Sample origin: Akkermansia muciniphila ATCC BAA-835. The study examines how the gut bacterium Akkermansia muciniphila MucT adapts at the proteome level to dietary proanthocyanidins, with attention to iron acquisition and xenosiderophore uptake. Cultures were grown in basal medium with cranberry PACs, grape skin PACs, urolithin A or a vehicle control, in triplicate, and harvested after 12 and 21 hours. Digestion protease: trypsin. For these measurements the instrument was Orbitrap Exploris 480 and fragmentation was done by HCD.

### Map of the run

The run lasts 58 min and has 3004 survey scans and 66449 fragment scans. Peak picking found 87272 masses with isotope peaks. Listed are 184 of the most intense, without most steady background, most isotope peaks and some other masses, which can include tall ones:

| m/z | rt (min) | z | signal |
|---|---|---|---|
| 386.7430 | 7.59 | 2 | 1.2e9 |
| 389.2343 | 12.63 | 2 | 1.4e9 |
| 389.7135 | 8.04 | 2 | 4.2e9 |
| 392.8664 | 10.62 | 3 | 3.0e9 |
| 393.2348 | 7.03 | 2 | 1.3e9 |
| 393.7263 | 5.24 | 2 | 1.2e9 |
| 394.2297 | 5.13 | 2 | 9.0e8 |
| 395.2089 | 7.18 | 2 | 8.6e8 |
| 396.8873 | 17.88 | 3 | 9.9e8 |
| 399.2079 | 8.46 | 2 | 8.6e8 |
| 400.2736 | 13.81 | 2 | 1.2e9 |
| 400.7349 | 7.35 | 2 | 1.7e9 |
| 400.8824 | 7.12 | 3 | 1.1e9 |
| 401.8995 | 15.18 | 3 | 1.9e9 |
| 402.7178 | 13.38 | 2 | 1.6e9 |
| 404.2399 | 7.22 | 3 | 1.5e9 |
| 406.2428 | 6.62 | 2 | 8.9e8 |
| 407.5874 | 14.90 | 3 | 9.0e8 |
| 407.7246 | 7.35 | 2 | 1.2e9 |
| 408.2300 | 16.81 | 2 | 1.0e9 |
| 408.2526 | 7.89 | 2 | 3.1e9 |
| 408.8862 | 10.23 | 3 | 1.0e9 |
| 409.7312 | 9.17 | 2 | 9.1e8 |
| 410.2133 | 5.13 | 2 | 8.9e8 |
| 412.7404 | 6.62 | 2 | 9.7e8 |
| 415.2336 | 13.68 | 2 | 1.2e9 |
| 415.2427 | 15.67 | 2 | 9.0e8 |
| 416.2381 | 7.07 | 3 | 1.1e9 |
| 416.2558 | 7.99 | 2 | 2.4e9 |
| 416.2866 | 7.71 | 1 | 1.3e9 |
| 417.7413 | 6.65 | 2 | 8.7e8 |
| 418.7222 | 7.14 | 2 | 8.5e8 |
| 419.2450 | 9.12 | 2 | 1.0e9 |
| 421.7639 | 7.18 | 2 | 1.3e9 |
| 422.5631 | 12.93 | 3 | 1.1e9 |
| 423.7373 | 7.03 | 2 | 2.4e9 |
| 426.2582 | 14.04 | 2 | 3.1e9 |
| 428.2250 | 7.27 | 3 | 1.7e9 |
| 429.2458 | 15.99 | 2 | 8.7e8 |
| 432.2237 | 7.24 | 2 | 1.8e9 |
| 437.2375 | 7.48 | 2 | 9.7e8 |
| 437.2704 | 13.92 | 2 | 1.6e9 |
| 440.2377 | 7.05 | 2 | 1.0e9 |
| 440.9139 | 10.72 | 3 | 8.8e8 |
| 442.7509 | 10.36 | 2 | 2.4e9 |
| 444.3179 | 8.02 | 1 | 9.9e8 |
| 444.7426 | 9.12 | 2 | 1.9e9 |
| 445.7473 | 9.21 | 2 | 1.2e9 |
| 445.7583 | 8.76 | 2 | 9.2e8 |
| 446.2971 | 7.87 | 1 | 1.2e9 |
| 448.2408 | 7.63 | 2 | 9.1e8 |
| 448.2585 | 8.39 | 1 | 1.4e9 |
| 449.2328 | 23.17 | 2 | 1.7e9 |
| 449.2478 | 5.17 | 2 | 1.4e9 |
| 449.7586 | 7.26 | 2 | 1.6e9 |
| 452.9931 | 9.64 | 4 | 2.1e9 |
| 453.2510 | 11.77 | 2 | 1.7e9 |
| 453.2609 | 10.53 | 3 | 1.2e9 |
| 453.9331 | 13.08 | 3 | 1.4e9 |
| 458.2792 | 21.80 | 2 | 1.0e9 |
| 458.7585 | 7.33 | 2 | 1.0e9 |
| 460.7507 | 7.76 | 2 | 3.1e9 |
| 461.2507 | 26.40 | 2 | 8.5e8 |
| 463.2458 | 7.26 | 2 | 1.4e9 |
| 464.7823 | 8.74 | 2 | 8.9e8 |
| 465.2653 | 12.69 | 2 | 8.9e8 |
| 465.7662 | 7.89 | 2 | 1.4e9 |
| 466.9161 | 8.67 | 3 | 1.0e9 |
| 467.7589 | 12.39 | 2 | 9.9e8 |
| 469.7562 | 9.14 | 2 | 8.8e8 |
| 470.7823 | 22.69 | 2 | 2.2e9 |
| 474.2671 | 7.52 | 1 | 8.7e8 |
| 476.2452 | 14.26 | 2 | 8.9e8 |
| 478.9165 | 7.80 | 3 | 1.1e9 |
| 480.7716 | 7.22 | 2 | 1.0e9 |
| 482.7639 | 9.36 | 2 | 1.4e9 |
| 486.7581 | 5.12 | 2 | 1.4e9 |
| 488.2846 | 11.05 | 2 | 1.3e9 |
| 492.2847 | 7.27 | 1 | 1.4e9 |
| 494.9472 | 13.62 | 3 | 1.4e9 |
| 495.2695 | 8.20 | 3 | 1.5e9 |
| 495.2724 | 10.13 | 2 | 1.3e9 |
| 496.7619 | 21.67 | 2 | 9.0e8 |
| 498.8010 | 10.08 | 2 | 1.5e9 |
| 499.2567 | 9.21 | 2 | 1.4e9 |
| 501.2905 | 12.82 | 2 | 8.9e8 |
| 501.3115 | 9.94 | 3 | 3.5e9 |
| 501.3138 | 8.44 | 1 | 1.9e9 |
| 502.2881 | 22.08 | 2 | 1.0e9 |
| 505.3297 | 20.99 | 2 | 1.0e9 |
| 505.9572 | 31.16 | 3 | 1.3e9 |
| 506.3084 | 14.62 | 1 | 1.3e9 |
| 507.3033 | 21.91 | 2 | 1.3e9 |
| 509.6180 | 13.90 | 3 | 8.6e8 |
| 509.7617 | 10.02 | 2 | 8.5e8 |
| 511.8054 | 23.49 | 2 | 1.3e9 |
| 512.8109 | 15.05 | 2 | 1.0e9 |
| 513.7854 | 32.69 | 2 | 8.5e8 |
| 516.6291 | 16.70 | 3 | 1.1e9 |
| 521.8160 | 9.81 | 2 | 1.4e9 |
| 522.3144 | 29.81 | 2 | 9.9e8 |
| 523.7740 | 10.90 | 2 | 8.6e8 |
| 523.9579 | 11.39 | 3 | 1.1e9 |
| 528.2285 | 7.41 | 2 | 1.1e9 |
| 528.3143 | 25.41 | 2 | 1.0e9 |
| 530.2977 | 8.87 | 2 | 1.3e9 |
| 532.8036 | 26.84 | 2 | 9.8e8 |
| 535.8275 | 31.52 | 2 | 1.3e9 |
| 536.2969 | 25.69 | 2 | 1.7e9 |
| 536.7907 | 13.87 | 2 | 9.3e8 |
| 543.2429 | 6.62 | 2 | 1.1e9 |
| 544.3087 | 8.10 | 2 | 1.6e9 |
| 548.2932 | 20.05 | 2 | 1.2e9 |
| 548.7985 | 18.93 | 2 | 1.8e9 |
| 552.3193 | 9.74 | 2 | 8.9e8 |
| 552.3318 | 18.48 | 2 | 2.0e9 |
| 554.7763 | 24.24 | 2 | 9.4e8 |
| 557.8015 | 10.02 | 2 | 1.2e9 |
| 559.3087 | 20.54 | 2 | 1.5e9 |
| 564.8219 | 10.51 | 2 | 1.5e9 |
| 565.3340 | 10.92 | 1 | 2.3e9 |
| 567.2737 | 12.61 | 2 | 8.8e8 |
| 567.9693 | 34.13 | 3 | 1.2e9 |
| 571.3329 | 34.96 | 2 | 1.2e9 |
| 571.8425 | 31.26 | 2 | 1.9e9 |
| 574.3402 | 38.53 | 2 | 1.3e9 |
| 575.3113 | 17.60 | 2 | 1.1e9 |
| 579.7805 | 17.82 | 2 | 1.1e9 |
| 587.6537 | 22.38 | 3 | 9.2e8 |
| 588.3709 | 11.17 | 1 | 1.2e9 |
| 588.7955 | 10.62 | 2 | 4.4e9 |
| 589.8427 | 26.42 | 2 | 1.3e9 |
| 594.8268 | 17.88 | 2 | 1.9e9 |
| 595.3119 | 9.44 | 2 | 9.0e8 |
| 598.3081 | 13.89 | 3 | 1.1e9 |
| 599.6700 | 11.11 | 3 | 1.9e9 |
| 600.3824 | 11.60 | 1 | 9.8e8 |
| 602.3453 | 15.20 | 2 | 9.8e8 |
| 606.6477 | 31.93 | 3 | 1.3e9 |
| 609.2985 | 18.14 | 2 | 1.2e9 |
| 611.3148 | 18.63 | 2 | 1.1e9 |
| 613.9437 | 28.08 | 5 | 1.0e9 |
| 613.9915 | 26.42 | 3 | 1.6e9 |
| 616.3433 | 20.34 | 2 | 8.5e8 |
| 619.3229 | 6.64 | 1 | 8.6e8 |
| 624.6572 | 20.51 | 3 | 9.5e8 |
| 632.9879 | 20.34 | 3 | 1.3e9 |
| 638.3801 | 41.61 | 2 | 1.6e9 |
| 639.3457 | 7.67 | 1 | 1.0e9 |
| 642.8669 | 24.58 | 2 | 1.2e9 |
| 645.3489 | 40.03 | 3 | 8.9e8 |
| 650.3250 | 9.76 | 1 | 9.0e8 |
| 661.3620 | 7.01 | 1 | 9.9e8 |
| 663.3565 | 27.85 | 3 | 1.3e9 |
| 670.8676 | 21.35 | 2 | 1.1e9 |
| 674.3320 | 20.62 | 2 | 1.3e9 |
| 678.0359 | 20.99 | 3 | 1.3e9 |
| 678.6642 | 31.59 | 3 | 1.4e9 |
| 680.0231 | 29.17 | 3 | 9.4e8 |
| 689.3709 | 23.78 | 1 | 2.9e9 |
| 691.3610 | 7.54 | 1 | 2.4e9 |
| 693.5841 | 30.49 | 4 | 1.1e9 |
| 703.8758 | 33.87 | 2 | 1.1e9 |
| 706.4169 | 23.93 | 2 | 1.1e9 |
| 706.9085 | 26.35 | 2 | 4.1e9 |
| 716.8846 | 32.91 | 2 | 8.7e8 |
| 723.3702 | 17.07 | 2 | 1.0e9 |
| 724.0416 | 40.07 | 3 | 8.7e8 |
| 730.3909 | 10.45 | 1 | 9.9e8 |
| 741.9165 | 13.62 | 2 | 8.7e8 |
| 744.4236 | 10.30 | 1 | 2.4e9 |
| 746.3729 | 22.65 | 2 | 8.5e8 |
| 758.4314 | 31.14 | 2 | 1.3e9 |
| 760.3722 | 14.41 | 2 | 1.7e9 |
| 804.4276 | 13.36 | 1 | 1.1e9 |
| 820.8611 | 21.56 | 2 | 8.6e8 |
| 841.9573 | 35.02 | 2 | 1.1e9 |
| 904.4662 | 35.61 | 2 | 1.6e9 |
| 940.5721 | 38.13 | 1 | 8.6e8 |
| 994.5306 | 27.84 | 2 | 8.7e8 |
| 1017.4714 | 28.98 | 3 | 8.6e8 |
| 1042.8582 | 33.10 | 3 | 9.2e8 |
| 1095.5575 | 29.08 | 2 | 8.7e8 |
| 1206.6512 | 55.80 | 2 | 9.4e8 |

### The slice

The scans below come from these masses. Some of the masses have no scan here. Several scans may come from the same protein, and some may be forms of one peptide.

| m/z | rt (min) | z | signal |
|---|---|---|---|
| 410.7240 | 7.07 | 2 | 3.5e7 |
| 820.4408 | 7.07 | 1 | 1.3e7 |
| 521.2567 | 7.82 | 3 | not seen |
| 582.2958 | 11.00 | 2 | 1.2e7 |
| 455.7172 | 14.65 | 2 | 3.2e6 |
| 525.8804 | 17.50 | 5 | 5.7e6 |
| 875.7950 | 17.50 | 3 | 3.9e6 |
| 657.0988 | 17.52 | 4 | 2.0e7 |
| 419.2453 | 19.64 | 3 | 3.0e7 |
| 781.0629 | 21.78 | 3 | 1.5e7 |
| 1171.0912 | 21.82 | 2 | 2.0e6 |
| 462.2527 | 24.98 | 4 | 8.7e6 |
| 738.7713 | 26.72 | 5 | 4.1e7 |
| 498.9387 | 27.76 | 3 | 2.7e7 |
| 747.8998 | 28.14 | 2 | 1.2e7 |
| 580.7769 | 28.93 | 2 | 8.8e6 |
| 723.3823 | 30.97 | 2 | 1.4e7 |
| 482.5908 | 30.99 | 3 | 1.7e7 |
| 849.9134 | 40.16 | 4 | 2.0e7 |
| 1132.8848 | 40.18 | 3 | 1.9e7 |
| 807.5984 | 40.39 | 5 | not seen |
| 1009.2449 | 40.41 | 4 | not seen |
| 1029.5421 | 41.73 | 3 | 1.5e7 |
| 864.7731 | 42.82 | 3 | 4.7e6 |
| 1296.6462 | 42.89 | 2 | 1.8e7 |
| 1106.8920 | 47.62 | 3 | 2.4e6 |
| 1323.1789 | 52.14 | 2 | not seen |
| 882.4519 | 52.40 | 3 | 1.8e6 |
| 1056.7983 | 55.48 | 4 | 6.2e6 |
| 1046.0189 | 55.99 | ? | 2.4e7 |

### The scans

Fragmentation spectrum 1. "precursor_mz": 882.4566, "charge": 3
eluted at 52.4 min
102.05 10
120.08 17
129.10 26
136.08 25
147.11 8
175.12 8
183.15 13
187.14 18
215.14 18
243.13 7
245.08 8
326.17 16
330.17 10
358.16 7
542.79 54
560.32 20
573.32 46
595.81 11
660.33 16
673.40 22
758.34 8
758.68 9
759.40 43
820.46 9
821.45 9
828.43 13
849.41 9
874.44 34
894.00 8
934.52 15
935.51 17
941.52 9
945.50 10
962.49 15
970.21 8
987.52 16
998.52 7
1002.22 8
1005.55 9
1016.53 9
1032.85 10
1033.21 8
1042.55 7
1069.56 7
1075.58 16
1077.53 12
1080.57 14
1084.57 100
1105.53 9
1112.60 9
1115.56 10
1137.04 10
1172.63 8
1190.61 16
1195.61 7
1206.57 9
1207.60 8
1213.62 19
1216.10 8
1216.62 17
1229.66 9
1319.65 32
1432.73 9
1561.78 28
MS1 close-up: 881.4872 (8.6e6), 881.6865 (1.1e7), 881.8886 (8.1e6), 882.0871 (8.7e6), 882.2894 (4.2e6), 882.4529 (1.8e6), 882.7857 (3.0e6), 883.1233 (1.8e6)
Peptide matches: {"ITDYAERLIDELEPLDWPESIK": "very likely"}
Labelled peaks: 102.05 = imm(E); 129.10 = y1-H2O; 136.08 = imm(Y); 147.11 = y1; 187.14 = a2; 215.14 = b2; 243.13 = int. EL; 245.08 = int. DE; 326.17 = int. PLD; 330.17 = b3; 358.16 = int. IDE; 542.79 = y9²⁺; 573.32 = y5; 595.81 = b10²⁺; 660.33 = b11²⁺; 759.40 = y6; 849.41 = b7; 874.44 = y7; 962.49 = b8; 987.52 = y8; 1075.58 = b9; 1084.57 = y9; 1190.61 = b10; 1195.61 = y10-H2O; 1207.60 = y20-NH3²⁺; 1216.10 = y20²⁺; 1319.65 = b11; 1432.73 = b12; 1561.78 = b13

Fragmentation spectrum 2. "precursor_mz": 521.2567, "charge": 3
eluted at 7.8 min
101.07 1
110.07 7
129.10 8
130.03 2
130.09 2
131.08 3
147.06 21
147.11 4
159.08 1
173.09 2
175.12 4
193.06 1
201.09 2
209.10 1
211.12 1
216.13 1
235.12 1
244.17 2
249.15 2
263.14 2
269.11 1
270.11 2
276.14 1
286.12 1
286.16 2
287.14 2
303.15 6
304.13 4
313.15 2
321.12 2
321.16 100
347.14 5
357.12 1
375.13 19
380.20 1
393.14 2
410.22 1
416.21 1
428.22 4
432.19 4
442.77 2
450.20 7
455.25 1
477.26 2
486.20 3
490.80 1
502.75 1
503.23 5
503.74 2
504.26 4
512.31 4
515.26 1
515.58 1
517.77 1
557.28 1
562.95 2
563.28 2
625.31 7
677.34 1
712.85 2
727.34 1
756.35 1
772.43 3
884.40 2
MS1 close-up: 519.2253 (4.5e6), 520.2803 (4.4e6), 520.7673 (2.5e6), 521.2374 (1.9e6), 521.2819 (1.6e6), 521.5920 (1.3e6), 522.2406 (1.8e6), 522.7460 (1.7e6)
Peptide matches: {"HAVEQYRAQC(+71.04)ASK": "long shot"}
Labelled peaks: 101.07 = imm(Q); 110.07 = imm(H); 129.10 = y1-H2O; 130.09 = y1-NH3; 147.11 = y1; 209.10 = b2; 216.13 = y2-H2O; 515.26 = p-H2O³⁺; 515.58 = p-NH3³⁺; 563.28 = y9²⁺; 677.34 = y11²⁺; 712.85 = y12²⁺

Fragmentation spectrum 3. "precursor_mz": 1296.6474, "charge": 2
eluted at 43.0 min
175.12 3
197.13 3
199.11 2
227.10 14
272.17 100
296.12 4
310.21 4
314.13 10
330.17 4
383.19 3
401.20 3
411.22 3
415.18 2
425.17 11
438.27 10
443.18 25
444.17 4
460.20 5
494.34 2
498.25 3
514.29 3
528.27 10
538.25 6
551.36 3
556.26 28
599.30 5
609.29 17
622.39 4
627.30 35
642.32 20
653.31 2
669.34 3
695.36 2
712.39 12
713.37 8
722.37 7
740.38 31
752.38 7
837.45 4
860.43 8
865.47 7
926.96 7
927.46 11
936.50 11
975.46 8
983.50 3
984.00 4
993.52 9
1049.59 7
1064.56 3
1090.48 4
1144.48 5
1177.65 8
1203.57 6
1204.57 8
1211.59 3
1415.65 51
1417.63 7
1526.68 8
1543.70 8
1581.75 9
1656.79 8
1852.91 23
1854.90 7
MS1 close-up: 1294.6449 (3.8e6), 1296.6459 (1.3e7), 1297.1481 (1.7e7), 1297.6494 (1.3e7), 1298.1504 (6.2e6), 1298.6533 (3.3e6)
Peptide matches: {"ALPESELPVLQPDLDDFAPTGDPR": "near certain"}
Labelled peaks: 175.12 = y1; 197.13 = int. PV; 199.11 = int. PT; 227.10 = int. PE; 272.17 = y2; 296.12 = int. PES-H2O; 310.21 = int. LPV; 314.13 = int. PES; 330.17 = int. SEL; 411.22 = b4; 438.27 = int. PVLQ; 443.18 = int. PESE; 498.25 = b5; 556.26 = int. PESEL; 599.30 = a6; 609.29 = b6-H2O; 627.30 = b6; 642.32 = y6; 653.31 = int. PESELP; 712.39 = a7; 722.37 = b7-H2O; 740.38 = b7; 837.45 = b8; 860.43 = y8; 926.96 = y17²⁺; 927.46 = y17²⁺ 13C; 936.50 = b9; 975.46 = y9; 983.50 = y18²⁺; 984.00 = y18²⁺ 13C; 1049.59 = b10; 1090.48 = y10; 1177.65 = b11; 1203.57 = y11; 1204.57 = y22²⁺; 1415.65 = y13; 1526.68 = y14-NH3; 1543.70 = y14; 1656.79 = y15; 1852.91 = y17

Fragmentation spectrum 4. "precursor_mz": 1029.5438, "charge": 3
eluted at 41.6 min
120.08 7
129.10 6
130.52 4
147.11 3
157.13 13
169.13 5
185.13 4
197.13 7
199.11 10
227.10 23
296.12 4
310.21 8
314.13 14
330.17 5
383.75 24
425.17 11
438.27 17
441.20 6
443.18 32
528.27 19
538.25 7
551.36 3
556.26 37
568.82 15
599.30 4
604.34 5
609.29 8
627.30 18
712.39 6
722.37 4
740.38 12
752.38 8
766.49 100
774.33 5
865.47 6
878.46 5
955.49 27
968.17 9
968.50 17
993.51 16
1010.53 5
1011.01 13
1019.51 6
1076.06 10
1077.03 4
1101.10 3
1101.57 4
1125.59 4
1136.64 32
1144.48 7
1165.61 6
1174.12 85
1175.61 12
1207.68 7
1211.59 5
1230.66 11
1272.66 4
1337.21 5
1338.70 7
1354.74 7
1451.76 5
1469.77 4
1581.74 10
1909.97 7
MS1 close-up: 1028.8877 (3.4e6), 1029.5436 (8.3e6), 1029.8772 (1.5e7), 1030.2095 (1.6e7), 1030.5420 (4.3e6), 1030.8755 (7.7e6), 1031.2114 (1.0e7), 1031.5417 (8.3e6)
Compared with scan 3, this peptide measures about 494.33 Da heavier. Recurring here: that scan's b6 and b7. Moved by the same mass: scan 3's y2 to 766.49 (y7 here), y6 to 1136.64 (y11 here), y8 to 1354.74 (y13 here), y9 to 1469.77 (y14 here), y13 to 1909.97 (y18 here).
Peptide matches: {"ALPESELPVLQPDLDDFAPTGDPRGPLVK": "near certain"}
Labelled peaks: 120.08 = imm(F); 129.10 = y1-H2O; 147.11 = y1; 157.13 = a2; 169.13 = int. PV-CO; 185.13 = b2; 197.13 = int. PV; 199.11 = int. PT; 227.10 = int. PE; 296.12 = int. PES-H2O; 310.21 = int. LPV; 314.13 = int. PES; 330.17 = int. SEL; 383.75 = y7²⁺; 438.27 = int. PVLQ; 441.20 = int. PDLD; 443.18 = int. PESE; 556.26 = int. PESEL; 568.82 = y11²⁺; 599.30 = a6; 604.34 = y12²⁺; 609.29 = b6-H2O; 627.30 = b6; 712.39 = a7; 722.37 = b7-H2O; 740.38 = b7; 766.49 = y7; 955.49 = y18²⁺; 968.17 = y27³⁺; 968.50 = y27³⁺ 13C; 1011.01 = y19-NH3²⁺; 1019.51 = y19²⁺; 1076.06 = y20²⁺; 1125.59 = y21²⁺; 1136.64 = y11; 1165.61 = y22-NH3²⁺; 1174.12 = y22²⁺; 1207.68 = y12; 1230.66 = y23²⁺; 1338.70 = y25²⁺; 1354.74 = y13; 1451.76 = y27²⁺; 1469.77 = y14; 1909.97 = y18

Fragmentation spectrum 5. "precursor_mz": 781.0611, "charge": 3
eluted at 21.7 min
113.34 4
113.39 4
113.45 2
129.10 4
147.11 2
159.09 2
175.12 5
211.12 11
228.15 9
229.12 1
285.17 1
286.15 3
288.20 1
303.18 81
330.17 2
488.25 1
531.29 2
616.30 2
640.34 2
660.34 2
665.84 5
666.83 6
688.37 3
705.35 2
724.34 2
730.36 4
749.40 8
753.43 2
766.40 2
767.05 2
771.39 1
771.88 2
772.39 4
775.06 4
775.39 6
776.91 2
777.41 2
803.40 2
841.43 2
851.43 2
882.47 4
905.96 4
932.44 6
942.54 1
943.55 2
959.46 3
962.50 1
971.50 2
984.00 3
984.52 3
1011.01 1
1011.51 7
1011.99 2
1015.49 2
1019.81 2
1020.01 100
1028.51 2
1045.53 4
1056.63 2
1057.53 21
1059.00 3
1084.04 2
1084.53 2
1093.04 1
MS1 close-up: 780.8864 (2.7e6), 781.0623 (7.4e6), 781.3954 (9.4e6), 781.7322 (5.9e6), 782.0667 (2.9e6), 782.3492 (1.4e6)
Peptide matches: {"ARPVSELEEQGLSREEIDQR": "near certain"}
Labelled peaks: 175.12 = y1; 211.12 = b2-NH3; 228.15 = b2; 229.12 = int. ID; 285.17 = y2-H2O; 286.15 = y2-NH3; 303.18 = y2; 330.17 = int. SEL; 531.29 = y4; 640.34 = b6; 660.34 = y5; 665.84 = y11²⁺; 705.35 = y18³⁺; 730.36 = y12²⁺; 753.43 = b7; 775.06 = p-H2O³⁺; 775.39 = p-NH3³⁺; 776.91 = b14²⁺; 777.41 = b14²⁺ 13C; 841.43 = b15²⁺; 851.43 = y14²⁺; 882.47 = b8; 905.96 = b16²⁺; 959.46 = y16²⁺; 962.50 = b17²⁺; 1011.01 = b18-H2O²⁺; 1011.51 = b9; 1015.49 = y8-NH3; 1020.01 = b18²⁺; 1057.53 = y18²⁺; 1084.04 = b19²⁺

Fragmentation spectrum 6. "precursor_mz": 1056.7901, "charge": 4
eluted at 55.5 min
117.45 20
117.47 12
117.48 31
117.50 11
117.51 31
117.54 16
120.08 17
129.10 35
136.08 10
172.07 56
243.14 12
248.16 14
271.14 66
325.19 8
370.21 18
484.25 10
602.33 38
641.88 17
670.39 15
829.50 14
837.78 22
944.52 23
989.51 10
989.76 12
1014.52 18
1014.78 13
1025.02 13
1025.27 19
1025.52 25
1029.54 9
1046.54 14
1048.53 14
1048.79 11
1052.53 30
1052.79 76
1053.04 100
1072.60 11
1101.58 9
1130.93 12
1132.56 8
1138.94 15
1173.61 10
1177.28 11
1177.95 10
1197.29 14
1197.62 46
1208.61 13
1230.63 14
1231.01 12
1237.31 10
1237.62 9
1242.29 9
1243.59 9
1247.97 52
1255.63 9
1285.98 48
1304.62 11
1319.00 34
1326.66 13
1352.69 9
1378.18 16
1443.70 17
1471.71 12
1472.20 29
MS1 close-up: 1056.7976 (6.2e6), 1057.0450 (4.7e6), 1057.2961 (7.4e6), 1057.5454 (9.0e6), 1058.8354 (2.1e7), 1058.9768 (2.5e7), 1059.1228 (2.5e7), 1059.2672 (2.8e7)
Peptide matches: {"GNVVNPDDIVREYGADSLRLYEMFMGPLKDVKPWATK": "very likely"}
Labelled peaks: 120.08 = imm(F); 129.10 = y1-H2O; 136.08 = imm(Y); 172.07 = b2; 243.14 = a3; 248.16 = y2; 271.14 = b3; 370.21 = b4; 484.25 = b5; 602.33 = y5; 641.88 = y11²⁺; 670.39 = y12²⁺; 829.50 = y7; 944.52 = y8; 1052.53 = p-NH3⁴⁺; 1052.79 = p-NH3⁴⁺ 13C; 1053.04 = p-NH3⁴⁺ 13C2; 1072.60 = y9; 1132.56 = b30³⁺; 1471.71 = b13

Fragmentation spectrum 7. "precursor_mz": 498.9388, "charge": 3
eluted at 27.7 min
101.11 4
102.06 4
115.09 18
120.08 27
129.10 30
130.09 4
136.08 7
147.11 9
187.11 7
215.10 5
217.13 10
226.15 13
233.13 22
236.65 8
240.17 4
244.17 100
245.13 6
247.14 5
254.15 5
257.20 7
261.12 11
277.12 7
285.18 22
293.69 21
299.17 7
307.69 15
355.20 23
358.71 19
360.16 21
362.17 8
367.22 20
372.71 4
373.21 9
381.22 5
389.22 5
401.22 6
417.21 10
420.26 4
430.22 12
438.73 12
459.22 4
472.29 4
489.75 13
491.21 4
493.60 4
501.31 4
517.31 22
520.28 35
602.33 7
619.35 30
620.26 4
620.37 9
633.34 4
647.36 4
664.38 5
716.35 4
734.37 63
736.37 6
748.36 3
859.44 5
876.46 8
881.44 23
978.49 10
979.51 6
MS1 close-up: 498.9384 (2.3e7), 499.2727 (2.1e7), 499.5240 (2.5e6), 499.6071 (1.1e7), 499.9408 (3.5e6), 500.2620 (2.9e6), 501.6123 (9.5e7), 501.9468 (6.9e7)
Peptide matches: {"KKPYPFDVFEPK": "near certain"}
Labelled peaks: 101.11 = a1; 102.06 = imm(E); 120.08 = imm(F); 129.10 = b2²⁺; 130.09 = y1-NH3; 136.08 = imm(Y); 147.11 = y1; 187.11 = y3²⁺; 215.10 = int. DV; 217.13 = int. PF-CO; 226.15 = y2-H2O; 233.13 = int. PY-CO; 240.17 = b2-NH3; 244.17 = y2; 245.13 = int. PF; 247.14 = int. VF; 257.20 = b2; 261.12 = int. PY; 277.12 = int. FE; 299.17 = b5-NH3²⁺; 307.69 = b5²⁺; 355.20 = y3-H2O; 360.16 = int. PFD; 362.17 = int. FDV; 372.71 = b6-NH3²⁺; 373.21 = y3; 381.22 = b6²⁺; 389.22 = int. KPY; 430.22 = b7-NH3²⁺; 438.73 = b7²⁺; 459.22 = int. PFDV; 489.75 = y8²⁺; 491.21 = int. DVFE; 517.31 = b4; 520.28 = y4; 619.35 = y5; 734.37 = y6; 859.44 = b7-NH3; 876.46 = b7; 881.44 = y7; 978.49 = y8

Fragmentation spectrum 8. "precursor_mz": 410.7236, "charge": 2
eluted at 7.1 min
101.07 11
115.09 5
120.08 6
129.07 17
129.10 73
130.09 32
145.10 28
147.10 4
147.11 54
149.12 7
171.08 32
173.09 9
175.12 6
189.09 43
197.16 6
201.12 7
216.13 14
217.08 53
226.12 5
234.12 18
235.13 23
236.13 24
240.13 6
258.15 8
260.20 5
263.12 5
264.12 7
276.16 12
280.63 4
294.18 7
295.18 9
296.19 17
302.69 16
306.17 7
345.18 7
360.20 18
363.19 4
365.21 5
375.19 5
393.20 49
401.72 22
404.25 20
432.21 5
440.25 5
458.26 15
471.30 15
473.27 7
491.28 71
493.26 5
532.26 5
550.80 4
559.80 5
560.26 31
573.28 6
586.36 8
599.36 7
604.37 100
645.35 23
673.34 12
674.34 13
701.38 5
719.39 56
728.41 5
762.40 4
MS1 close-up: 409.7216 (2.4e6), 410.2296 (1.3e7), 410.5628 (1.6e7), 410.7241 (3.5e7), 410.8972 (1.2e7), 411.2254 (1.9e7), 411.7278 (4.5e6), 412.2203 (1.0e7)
Peptide matches: {"TDLSKEK": "near certain"}
Labelled peaks: 129.10 = y1-H2O; 130.09 = y1-NH3; 147.11 = y1; 189.09 = a2; 201.12 = int. LS; 216.13 = int. SK; 217.08 = b2; 258.15 = y2-H2O; 276.16 = y2; 302.69 = y5²⁺; 345.18 = int. SKE; 360.20 = y6²⁺; 401.72 = p-H2O²⁺; 404.25 = y3; 458.26 = int. LSKE; 473.27 = y4-H2O; 491.28 = y4; 586.36 = y5-H2O; 604.37 = y5; 674.34 = b6; 701.38 = y6-H2O; 719.39 = y6

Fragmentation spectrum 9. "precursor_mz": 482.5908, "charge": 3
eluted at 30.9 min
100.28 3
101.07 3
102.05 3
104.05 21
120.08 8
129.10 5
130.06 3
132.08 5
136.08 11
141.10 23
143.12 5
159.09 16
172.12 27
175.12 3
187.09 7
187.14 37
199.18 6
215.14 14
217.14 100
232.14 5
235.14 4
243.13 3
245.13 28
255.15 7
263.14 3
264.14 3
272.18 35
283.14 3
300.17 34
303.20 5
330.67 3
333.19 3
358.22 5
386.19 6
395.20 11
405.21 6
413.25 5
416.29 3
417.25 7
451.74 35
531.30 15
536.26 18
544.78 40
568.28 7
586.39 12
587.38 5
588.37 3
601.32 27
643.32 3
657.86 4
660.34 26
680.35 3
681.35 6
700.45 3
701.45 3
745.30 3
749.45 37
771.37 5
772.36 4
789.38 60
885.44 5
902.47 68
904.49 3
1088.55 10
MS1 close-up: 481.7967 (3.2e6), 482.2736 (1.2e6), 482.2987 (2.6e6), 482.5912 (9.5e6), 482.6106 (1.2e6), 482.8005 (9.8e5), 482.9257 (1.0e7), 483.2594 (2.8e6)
Peptide matches: {"MILWLEENGKGR": "near certain"}
Labelled peaks: 102.05 = imm(E); 104.05 = imm(M); 159.09 = imm(W); 175.12 = y1; 217.14 = a2; 232.14 = y2; 243.13 = int. LE; 245.13 = b2; 272.18 = int. LW-CO; 300.17 = int. LW; 330.67 = y6²⁺; 358.22 = b3; 386.19 = y7-H2O²⁺; 395.20 = y7²⁺; 413.25 = int. ILW; 417.25 = y4; 451.74 = y8²⁺; 531.30 = y5; 536.26 = y9-NH3²⁺; 544.78 = y9²⁺; 601.32 = y10²⁺; 643.32 = y6-NH3; 657.86 = y11²⁺; 660.34 = y6; 771.37 = y7-H2O; 772.36 = y7-NH3; 789.38 = y7; 885.44 = y8-NH3; 902.47 = y8; 1088.55 = y9
Looks chimeric with: TLYGIIGVK, charge 2, m/z 482.30; its peaks: 215.14 = b2; 303.20 = y3; 416.29 = y4; 586.39 = y6; 749.45 = y7

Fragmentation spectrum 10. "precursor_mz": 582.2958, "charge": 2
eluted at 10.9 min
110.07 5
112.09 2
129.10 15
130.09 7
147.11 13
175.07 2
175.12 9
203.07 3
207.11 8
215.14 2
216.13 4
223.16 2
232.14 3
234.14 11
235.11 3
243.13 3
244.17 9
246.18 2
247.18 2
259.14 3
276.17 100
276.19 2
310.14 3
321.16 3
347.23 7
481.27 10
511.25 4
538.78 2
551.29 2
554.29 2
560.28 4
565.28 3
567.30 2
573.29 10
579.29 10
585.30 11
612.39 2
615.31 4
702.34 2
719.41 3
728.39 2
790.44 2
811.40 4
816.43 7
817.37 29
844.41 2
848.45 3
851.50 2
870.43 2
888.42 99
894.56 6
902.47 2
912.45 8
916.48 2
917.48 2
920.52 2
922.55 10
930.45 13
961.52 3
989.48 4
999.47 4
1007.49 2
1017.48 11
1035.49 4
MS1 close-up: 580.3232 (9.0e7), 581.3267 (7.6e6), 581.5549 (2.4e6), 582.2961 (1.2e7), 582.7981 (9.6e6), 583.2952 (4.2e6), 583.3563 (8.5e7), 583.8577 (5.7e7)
Peptide matches: {"SDLERTDLSK": "very likely"}
Labelled peaks: 112.09 = imm(R-NH3); 129.10 = y1-H2O; 130.09 = y1-NH3; 147.11 = y1; 175.07 = a2; 203.07 = b2; 216.13 = y2-H2O; 234.14 = y2; 347.23 = y3; 481.27 = y8²⁺; 538.78 = y9²⁺; 573.29 = p-H2O²⁺; 702.34 = b6; 817.37 = b7; 848.45 = y7; 930.45 = b8; 961.52 = y8; 999.47 = b9-H2O; 1017.48 = b9

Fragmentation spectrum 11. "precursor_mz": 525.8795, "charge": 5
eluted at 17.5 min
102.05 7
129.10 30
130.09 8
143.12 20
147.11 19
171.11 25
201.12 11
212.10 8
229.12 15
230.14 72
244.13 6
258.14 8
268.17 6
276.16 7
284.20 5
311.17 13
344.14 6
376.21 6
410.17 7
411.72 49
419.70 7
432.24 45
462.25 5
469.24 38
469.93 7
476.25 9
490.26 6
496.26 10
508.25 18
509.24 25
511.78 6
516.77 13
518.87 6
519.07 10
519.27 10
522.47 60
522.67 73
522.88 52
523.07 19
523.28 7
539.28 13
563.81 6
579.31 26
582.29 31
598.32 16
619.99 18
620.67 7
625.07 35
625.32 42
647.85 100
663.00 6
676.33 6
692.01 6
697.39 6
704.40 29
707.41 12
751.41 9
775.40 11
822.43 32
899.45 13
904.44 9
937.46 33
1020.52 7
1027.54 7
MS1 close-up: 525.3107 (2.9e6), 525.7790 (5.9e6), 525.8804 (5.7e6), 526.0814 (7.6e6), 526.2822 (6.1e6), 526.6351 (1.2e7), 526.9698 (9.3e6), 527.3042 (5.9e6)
Peptide matches: {"KARPVSELEEQGLSREEIDQRR": "very likely"}
Labelled peaks: 102.05 = imm(E); 230.14 = y3²⁺; 258.14 = int. GLS; 376.21 = b7-NH3²⁺; 496.26 = y12³⁺; 522.47 = p-NH3⁵⁺; 522.67 = p-NH3⁵⁺ 13C; 522.88 = p-NH3⁵⁺ 13C2; 523.07 = p-NH3⁵⁺ 13C3; 539.28 = y13³⁺; 582.29 = y14³⁺; 619.99 = y15³⁺; 625.32 = b11-H2O²⁺; 663.00 = y16³⁺; 692.01 = y17³⁺; 751.41 = b7-NH3
Looks chimeric with: AVLPAVKAETPPEQK, charge 3, m/z 526.63; its peaks: 147.11 = y1; 171.11 = b2; 284.20 = b3; 598.32 = y5; 899.45 = y8; 1027.54 = y9

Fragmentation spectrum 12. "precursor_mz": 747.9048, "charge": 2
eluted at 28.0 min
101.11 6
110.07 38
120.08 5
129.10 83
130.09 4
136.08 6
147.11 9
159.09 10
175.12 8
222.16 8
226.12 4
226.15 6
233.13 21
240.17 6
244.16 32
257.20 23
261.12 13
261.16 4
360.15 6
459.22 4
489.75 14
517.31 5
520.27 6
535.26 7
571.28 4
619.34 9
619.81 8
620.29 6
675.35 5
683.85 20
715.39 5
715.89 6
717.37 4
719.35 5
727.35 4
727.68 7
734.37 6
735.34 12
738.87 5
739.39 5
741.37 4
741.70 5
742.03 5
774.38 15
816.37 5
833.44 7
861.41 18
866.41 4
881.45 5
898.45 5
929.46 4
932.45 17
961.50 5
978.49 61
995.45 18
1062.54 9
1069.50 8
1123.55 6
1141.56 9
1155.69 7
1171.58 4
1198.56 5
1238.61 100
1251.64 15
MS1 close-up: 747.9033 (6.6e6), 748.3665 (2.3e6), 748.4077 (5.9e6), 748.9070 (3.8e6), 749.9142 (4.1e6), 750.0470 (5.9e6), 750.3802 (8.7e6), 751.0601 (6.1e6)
The same neutral mass as scan 7, at another charge and at about the same time. Recurring here: that scan's y1, y2, y4, y5, y6, y7, y8 and y8²⁺.
Peptide matches: {"KKPYPFDVFEPK": "near certain"}
Labelled peaks: 101.11 = a1; 120.08 = imm(F); 129.10 = y1-H2O; 130.09 = y1-NH3; 136.08 = imm(Y); 147.11 = y1; 226.15 = y2-H2O; 233.13 = int. PY-CO; 240.17 = b2-NH3; 244.16 = y2; 257.20 = b2; 261.12 = int. PY; 360.15 = int. PFD; 459.22 = int. PFDV; 489.75 = y8²⁺; 517.31 = b4; 520.27 = y4; 571.28 = y9²⁺; 619.34 = y5; 619.81 = y10²⁺; 675.35 = y11-NH3²⁺; 683.85 = y11²⁺; 734.37 = y6; 735.34 = int. PFDVFE; 739.39 = p-NH3²⁺; 881.45 = y7; 978.49 = y8; 1123.55 = y9-H2O; 1141.56 = y9; 1238.61 = y10; 1251.64 = b10

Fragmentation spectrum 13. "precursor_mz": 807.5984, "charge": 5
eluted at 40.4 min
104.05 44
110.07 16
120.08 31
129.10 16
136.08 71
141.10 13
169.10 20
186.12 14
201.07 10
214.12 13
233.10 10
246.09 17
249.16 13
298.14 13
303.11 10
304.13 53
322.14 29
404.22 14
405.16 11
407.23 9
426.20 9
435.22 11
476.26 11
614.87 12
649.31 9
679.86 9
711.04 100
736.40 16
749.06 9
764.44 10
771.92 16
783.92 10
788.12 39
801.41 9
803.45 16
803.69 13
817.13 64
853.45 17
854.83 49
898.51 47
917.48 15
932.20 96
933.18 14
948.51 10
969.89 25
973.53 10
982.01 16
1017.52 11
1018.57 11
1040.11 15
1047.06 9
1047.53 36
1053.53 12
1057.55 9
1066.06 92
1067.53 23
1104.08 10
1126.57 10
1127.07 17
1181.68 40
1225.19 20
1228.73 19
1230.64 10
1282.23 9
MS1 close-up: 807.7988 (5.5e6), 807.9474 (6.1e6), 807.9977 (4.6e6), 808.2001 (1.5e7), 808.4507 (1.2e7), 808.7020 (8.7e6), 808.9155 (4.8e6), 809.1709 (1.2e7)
Peptide matches: {"MNGFNVLHPMGWDSFGLPAEQYAIKTGQHPSVTTFR": "very likely"}
Labelled peaks: 104.05 = imm(M); 110.07 = imm(H); 120.08 = imm(F); 136.08 = imm(Y); 246.09 = b2; 298.14 = int. PAE; 303.11 = b3; 404.22 = y7²⁺; 426.20 = int. PAEQ; 679.86 = y12²⁺; 711.04 = y19³⁺; 736.40 = y13²⁺; 771.92 = y14²⁺; 853.45 = y15²⁺; 917.48 = y16²⁺; 982.01 = y17²⁺; 1017.52 = y18²⁺; 1057.55 = y19-NH3²⁺; 1066.06 = y19²⁺; 1230.64 = y11

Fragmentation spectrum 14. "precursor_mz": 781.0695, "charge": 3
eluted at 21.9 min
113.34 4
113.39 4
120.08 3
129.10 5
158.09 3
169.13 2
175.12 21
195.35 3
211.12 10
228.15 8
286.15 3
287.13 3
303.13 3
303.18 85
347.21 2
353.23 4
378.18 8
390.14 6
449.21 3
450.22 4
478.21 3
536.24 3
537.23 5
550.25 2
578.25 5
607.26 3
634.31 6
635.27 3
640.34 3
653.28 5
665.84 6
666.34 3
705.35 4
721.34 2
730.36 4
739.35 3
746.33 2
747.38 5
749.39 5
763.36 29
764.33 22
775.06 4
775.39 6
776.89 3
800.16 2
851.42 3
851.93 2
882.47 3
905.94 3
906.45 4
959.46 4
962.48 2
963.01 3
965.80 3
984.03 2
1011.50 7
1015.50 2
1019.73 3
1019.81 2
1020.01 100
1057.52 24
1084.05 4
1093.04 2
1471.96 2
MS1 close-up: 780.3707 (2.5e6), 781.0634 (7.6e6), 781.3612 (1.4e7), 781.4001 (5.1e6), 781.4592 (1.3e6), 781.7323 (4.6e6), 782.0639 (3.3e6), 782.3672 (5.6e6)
The same precursor as scan 5 and at about the same time. The peaks in common include that scan's y1, y2, y11²⁺, y12²⁺, y14²⁺, y16²⁺, y18²⁺ and y18³⁺.
Peptide matches: {"ARPVSELEEQGLSREEIDQR": "very likely"}
Labelled peaks: 158.09 = y1-NH3; 175.12 = y1; 211.12 = b2-NH3; 228.15 = b2; 286.15 = y2-NH3; 303.18 = y2; 353.23 = int. RPV; 640.34 = b6; 665.84 = y11²⁺; 705.35 = y18³⁺; 721.34 = y12-H2O²⁺; 730.36 = y12²⁺; 775.06 = p-H2O³⁺; 775.39 = p-NH3³⁺; 851.42 = y14²⁺; 882.47 = b8; 905.94 = b16²⁺; 906.45 = b16²⁺ 13C; 959.46 = y16²⁺; 962.48 = b17²⁺; 1011.50 = b9; 1020.01 = b18²⁺; 1057.52 = y18²⁺; 1084.05 = b19²⁺

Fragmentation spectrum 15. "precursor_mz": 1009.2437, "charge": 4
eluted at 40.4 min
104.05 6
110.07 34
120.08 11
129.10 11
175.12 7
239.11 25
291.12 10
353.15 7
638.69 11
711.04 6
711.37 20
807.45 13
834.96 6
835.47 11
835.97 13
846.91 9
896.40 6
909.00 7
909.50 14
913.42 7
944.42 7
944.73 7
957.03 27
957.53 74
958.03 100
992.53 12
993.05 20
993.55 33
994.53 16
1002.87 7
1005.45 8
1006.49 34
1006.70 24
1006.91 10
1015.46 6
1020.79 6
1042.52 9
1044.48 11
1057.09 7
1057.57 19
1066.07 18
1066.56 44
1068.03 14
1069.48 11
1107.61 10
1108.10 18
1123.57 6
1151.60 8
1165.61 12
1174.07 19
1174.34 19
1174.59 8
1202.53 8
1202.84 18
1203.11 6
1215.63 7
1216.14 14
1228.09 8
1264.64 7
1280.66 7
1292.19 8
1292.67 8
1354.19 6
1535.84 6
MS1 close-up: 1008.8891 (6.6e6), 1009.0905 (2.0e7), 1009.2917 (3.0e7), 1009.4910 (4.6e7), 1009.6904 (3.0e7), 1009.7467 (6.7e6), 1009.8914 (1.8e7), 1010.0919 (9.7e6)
Peptide matches: {"MNGFNVLHPMGWDSFGLPAEQYAIKTGQHPSVTTFR": "toss-up"}
Labelled peaks: 104.05 = imm(M); 110.07 = imm(H); 120.08 = imm(F); 175.12 = y1; 711.04 = y19³⁺; 807.45 = y7; 896.40 = b8-NH3; 913.42 = b8; 1066.07 = y19²⁺; 1215.63 = y22-H2O²⁺; 1216.14 = y22-NH3²⁺

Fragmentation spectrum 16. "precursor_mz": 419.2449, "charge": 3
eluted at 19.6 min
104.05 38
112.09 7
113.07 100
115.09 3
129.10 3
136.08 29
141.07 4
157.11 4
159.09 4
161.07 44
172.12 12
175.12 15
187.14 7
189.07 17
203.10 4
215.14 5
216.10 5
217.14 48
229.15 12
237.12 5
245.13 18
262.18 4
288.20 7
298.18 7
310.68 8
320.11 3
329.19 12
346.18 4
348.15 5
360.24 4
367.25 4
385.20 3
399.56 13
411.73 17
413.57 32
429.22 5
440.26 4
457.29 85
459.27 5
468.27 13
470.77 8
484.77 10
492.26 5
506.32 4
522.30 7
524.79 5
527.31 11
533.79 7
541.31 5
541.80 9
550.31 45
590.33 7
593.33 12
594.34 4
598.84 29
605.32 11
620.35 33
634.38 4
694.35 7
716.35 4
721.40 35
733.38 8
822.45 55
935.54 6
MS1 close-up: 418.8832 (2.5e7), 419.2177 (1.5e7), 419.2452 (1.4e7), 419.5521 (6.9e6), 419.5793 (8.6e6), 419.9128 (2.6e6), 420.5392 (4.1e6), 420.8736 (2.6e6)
Peptide matches: {"RPLRQWMLR": "near certain"}
Labelled peaks: 104.05 = imm(M); 112.09 = imm(R-NH3); 157.11 = y1-H2O; 159.09 = imm(W); 175.12 = y1; 262.18 = b4²⁺; 288.20 = y2; 367.25 = b3; 413.57 = p-NH3³⁺; 484.77 = b7²⁺; 506.32 = b4-NH3; 541.31 = b8²⁺; 541.80 = y8-NH3²⁺; 550.31 = y8²⁺; 605.32 = y4; 634.38 = b5-NH3; 716.35 = y5-NH3; 733.38 = y5
Looks chimeric with: GMMLTTYPGRK, charge 3, m/z 418.88; its peaks: 189.07 = b2; 320.11 = b3; 360.24 = y3; 457.29 = y4; 620.35 = y5; 721.40 = y6; 822.45 = y7; 935.54 = y8

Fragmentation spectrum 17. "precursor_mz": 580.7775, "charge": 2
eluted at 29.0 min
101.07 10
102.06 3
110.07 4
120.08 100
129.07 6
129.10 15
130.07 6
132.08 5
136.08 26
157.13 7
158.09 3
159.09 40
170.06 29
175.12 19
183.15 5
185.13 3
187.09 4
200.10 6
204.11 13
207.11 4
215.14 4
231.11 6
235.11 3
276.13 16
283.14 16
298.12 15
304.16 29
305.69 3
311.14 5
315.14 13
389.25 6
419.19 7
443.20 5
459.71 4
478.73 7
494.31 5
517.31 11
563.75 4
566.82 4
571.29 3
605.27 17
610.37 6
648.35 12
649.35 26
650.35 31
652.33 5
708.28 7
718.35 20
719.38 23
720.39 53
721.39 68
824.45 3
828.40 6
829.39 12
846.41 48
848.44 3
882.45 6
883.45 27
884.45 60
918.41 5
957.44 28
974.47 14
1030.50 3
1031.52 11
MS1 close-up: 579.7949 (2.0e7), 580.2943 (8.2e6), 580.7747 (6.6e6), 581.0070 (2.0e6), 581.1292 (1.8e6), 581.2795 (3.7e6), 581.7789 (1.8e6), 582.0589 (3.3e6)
Peptide matches: {"WQQIWDER": "near certain"}
Labelled peaks: 101.07 = imm(Q); 102.06 = imm(E); 158.09 = y1-NH3; 159.09 = imm(W); 175.12 = y1; 298.12 = b2-NH3; 304.16 = y2; 315.14 = b2; 419.19 = y3; 443.20 = b3; 478.73 = y7-H2O²⁺; 605.27 = y4; 718.35 = y5; 828.40 = y6-H2O; 829.39 = y6-NH3; 846.41 = y6; 957.44 = y7-NH3; 974.47 = y7
Looks chimeric with: GAFYAMQTLR, charge 2, m/z 579.29; its peaks: 129.07 = b2; 276.13 = b3; 389.25 = y3; 517.31 = y4; 648.35 = y5; 719.38 = y6; 882.45 = y7

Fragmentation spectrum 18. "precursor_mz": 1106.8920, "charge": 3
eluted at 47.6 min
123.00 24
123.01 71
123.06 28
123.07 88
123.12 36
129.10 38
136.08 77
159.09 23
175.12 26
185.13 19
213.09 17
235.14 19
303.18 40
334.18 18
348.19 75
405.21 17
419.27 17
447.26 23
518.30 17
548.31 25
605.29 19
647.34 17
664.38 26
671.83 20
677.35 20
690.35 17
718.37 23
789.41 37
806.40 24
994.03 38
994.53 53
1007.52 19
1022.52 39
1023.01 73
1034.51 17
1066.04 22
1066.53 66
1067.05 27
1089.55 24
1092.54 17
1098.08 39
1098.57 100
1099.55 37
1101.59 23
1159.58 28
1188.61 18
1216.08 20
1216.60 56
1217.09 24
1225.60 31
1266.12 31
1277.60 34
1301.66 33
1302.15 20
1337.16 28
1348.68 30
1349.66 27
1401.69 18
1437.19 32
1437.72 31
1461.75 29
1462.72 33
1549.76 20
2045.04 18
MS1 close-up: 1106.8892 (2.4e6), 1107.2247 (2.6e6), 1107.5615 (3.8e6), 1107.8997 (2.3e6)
Peptide matches: {"LAYVAEAAVNWSPDLGTVLANEEVEEWKSK": "near certain"}
Labelled peaks: 129.10 = y1-H2O; 136.08 = imm(Y); 159.09 = imm(W); 185.13 = b2; 334.18 = int. AYV; 348.19 = b3; 405.21 = int. AYVA; 419.27 = a4; 447.26 = b4; 518.30 = b5; 548.31 = y4; 647.34 = b6; 718.37 = b7; 789.41 = b8; 806.40 = y6; 1022.52 = y18²⁺; 1023.01 = y18²⁺ 13C; 1034.51 = y8; 1066.04 = y19²⁺; 1188.61 = b11; 1277.60 = y10

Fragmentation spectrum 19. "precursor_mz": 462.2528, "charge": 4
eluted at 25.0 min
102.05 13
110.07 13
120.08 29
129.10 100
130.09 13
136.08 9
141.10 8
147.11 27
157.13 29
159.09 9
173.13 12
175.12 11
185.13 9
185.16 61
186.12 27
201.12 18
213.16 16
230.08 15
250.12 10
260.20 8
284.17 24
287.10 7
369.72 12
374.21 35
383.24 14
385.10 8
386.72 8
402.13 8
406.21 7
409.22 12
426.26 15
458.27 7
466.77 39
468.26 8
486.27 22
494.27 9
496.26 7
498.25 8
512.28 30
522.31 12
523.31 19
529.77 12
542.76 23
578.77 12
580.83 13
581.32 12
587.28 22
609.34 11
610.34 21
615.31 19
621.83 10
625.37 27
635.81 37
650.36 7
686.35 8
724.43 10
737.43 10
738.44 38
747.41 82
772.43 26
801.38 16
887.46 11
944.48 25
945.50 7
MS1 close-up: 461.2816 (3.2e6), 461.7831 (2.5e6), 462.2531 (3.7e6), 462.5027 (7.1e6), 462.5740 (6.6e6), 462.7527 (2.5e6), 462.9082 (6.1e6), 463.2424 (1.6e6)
Peptide matches: {"LVNQGLILGEDGQKM(+15.99)SK": "very likely"}
Labelled peaks: 102.05 = imm(E); 129.10 = y1-H2O; 130.09 = y1-NH3; 147.11 = y1; 185.16 = a2; 213.16 = b2; 494.27 = b5-H2O; 512.28 = b5; 625.37 = b6
Looks chimeric with: LVDNGDFLEVHK, charge 3, m/z 462.57; its peaks: 284.17 = y2; 383.24 = y3; 772.43 = y6; 887.46 = y7; 944.48 = y8

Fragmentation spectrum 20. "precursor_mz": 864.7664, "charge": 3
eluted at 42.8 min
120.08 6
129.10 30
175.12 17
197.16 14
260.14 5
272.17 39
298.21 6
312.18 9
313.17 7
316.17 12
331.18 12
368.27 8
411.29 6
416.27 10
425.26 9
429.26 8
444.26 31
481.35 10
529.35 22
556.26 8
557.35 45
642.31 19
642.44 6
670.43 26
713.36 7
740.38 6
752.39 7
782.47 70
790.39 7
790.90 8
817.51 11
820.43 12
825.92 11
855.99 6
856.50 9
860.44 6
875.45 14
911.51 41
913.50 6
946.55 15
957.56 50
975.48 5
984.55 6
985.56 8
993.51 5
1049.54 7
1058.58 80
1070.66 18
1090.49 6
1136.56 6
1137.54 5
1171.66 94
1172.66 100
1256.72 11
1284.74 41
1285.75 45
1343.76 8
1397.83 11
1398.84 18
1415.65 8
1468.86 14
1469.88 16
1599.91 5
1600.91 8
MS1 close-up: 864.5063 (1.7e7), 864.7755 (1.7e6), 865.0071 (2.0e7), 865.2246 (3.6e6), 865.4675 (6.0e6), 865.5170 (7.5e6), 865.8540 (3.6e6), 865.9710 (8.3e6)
Same neutral mass as scan 3, in a different charge state and at about the same time. The peaks in common include scan 3's b7, y1, y2, y6, y8, y10 and y13.
Peptide matches: {"ALPESELPVLQPDLDDFAPTGDPR": "very likely"}
Labelled peaks: 120.08 = imm(F); 175.12 = y1; 272.17 = y2; 642.31 = y6; 713.36 = y7; 740.38 = b7; 860.44 = y8; 1090.49 = y10; 1415.65 = y13
Looks chimeric with: KMALILFEPFIIHR, charge 2, m/z 864.51; its peaks: 260.14 = b2; 312.18 = y2; 331.18 = b3; 425.26 = y3; 444.26 = b4; 557.35 = b5; 670.43 = b6; 782.47 = y6; 911.51 = y7; 946.55 = b8; 1058.58 = y8; 1171.66 = y9; 1284.74 = y10; 1397.83 = y11; 1599.91 = y13

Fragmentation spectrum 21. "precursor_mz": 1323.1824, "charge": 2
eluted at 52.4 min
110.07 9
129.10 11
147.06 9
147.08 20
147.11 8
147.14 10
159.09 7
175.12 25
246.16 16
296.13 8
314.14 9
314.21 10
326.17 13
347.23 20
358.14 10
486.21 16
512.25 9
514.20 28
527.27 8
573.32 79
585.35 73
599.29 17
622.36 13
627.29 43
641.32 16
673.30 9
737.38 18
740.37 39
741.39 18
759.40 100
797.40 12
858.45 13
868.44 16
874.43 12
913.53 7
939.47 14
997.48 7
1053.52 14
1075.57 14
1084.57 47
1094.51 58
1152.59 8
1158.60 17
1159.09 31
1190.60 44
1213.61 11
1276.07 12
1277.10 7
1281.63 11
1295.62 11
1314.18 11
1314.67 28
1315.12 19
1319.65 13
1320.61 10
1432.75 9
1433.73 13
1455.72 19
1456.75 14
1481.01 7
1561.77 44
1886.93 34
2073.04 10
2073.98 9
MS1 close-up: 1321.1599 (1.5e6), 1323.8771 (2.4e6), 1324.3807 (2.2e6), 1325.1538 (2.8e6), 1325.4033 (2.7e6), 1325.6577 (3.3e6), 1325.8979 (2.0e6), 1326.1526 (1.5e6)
Same neutral mass as scan 1, at another charge and at about the same time. The peaks in common include that scan's b11, b12, b13, y1, y5, y6, y7 and y9.
Peptide matches: {"ITDYAERLIDELEPLDWPESIK": "very likely"}
Labelled peaks: 129.10 = y1-H2O; 147.11 = y1; 159.09 = imm(W); 296.13 = int. PES-H2O; 314.14 = int. PES; 326.17 = int. PLD; 347.23 = y3; 573.32 = y5; 741.39 = y6-H2O; 759.40 = y6; 874.43 = y7; 1075.57 = b9; 1084.57 = y9; 1158.60 = y19²⁺; 1190.60 = b10; 1213.61 = y10; 1314.18 = p-H2O²⁺; 1314.67 = p-NH3²⁺; 1319.65 = b11; 1432.75 = b12; 1455.72 = y12; 1561.77 = b13; 1886.93 = b16; 2073.04 = b17

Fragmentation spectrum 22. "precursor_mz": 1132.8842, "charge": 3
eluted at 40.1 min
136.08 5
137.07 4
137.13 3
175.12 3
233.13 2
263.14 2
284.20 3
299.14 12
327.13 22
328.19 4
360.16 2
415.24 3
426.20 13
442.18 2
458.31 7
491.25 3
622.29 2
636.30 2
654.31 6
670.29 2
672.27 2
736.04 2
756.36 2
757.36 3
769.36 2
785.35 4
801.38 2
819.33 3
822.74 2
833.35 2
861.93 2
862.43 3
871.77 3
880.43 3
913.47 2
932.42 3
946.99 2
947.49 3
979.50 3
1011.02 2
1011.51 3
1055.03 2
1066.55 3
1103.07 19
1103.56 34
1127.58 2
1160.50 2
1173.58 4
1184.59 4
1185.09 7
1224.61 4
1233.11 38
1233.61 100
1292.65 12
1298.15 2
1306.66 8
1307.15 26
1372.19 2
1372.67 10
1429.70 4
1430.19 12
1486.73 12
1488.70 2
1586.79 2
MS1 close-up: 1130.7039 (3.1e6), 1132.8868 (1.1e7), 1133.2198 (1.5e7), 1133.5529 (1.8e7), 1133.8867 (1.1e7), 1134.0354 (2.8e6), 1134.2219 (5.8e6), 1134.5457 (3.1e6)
Peptide matches: {"YYVLDMFPYPSGAGLHVGHPEGYTATDIVAR": "near certain"}
Labelled peaks: 136.08 = imm(Y); 175.12 = y1; 263.14 = int. YV; 284.20 = int. IVA; 299.14 = a2; 327.13 = b2; 328.19 = int. VLD; 360.16 = int. LDM; 426.20 = b3; 458.31 = y4; 491.25 = int. YVLD; 636.30 = b5-H2O; 654.31 = b5; 757.36 = a6; 785.35 = b6; 861.93 = y16²⁺; 862.43 = y16²⁺ 13C; 932.42 = b7; 946.99 = y18²⁺; 947.49 = y18²⁺ 13C; 1011.02 = y20²⁺; 1011.51 = y20²⁺ 13C; 1066.55 = y10; 1103.07 = y22²⁺; 1184.59 = y23²⁺; 1185.09 = y23²⁺ 13C; 1224.61 = y24-NH3²⁺; 1233.11 = y24²⁺; 1233.61 = y24²⁺ 13C; 1292.65 = y12; 1298.15 = y25-NH3²⁺; 1306.66 = y25²⁺; 1372.19 = y26²⁺; 1429.70 = y13; 1486.73 = y14

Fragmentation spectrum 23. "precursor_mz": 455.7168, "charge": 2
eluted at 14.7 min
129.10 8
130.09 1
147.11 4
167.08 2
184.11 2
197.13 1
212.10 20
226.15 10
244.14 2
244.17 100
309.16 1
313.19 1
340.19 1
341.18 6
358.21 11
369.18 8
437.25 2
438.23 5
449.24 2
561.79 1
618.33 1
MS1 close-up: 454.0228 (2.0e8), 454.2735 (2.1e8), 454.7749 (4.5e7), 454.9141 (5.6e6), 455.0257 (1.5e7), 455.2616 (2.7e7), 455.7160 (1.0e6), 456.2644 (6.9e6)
Peptide matches: {"EYGADSLR": "toss-up"}
Labelled peaks: 358.21 = y3-NH3; 618.33 = y6

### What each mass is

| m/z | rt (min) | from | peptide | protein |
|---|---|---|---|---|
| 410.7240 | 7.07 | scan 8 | TDLSKEK | leuS |
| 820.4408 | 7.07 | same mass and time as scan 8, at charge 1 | TDLSKEK | leuS |
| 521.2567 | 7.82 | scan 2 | HAVEQYRAQC(+71.04)ASK (only a guess) | leuS, if the peptide is right |
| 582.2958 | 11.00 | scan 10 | SDLERTDLSK | leuS |
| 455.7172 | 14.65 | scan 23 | EYGADSLR (uncertain) | leuS, if the peptide is right |
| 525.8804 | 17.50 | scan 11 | KARPVSELEEQGLSREEIDQRR | leuS |
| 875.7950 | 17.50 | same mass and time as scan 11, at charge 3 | KARPVSELEEQGLSREEIDQRR | leuS |
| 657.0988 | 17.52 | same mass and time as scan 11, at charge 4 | KARPVSELEEQGLSREEIDQRR | leuS |
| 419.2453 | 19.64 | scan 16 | RPLRQWMLR | leuS |
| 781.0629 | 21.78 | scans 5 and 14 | ARPVSELEEQGLSREEIDQR | leuS |
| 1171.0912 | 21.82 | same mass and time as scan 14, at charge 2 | ARPVSELEEQGLSREEIDQR | leuS |
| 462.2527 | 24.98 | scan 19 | LVNQGLILGEDGQKM(+15.99)SK | leuS |
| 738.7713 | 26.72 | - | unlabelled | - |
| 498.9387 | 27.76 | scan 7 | KKPYPFDVFEPK | leuS |
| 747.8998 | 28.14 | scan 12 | KKPYPFDVFEPK | leuS |
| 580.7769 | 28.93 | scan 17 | WQQIWDER | leuS |
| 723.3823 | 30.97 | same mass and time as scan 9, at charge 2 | MILWLEENGKGR | leuS |
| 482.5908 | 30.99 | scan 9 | MILWLEENGKGR | leuS |
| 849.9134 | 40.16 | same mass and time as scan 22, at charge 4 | YYVLDMFPYPSGAGLHVGHPEGYTATDIVAR | leuS |
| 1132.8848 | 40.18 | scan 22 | YYVLDMFPYPSGAGLHVGHPEGYTATDIVAR | leuS |
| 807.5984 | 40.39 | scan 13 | MNGFNVLHPMGWDSFGLPAEQYAIKTGQHPSVTTFR | leuS |
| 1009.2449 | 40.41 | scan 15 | MNGFNVLHPMGWDSFGLPAEQYAIKTGQHPSVTTFR (uncertain) | leuS, if the peptide is right |
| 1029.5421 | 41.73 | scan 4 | ALPESELPVLQPDLDDFAPTGDPRGPLVK | leuS |
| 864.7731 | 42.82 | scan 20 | ALPESELPVLQPDLDDFAPTGDPR | leuS |
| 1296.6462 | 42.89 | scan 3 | ALPESELPVLQPDLDDFAPTGDPR | leuS |
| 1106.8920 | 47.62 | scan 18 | LAYVAEAAVNWSPDLGTVLANEEVEEWKSK | leuS |
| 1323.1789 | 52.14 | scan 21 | ITDYAERLIDELEPLDWPESIK | leuS |
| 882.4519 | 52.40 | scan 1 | ITDYAERLIDELEPLDWPESIK | leuS |
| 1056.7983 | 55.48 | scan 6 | GNVVNPDDIVREYGADSLRLYEMFMGPLKDVKPWATK | leuS |
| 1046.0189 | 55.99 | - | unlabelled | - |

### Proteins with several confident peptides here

- Scans 1, 3, 4, 5, 6, 7, 8, 9, 10, 11, 12, 13, 14, 16, 17, 18, 19, 20, 21 and 22: 16 peptides of Leucine--tRNA ligase (leuS, B2UM29). These scans cover residues 5-24, 44-74, 78-113, 164-215, 222-252, 324-335, 432-443, 476-504, 602-618 and 621-657 of its 857 residues. Scans 2, 15 and 23 may belong here too.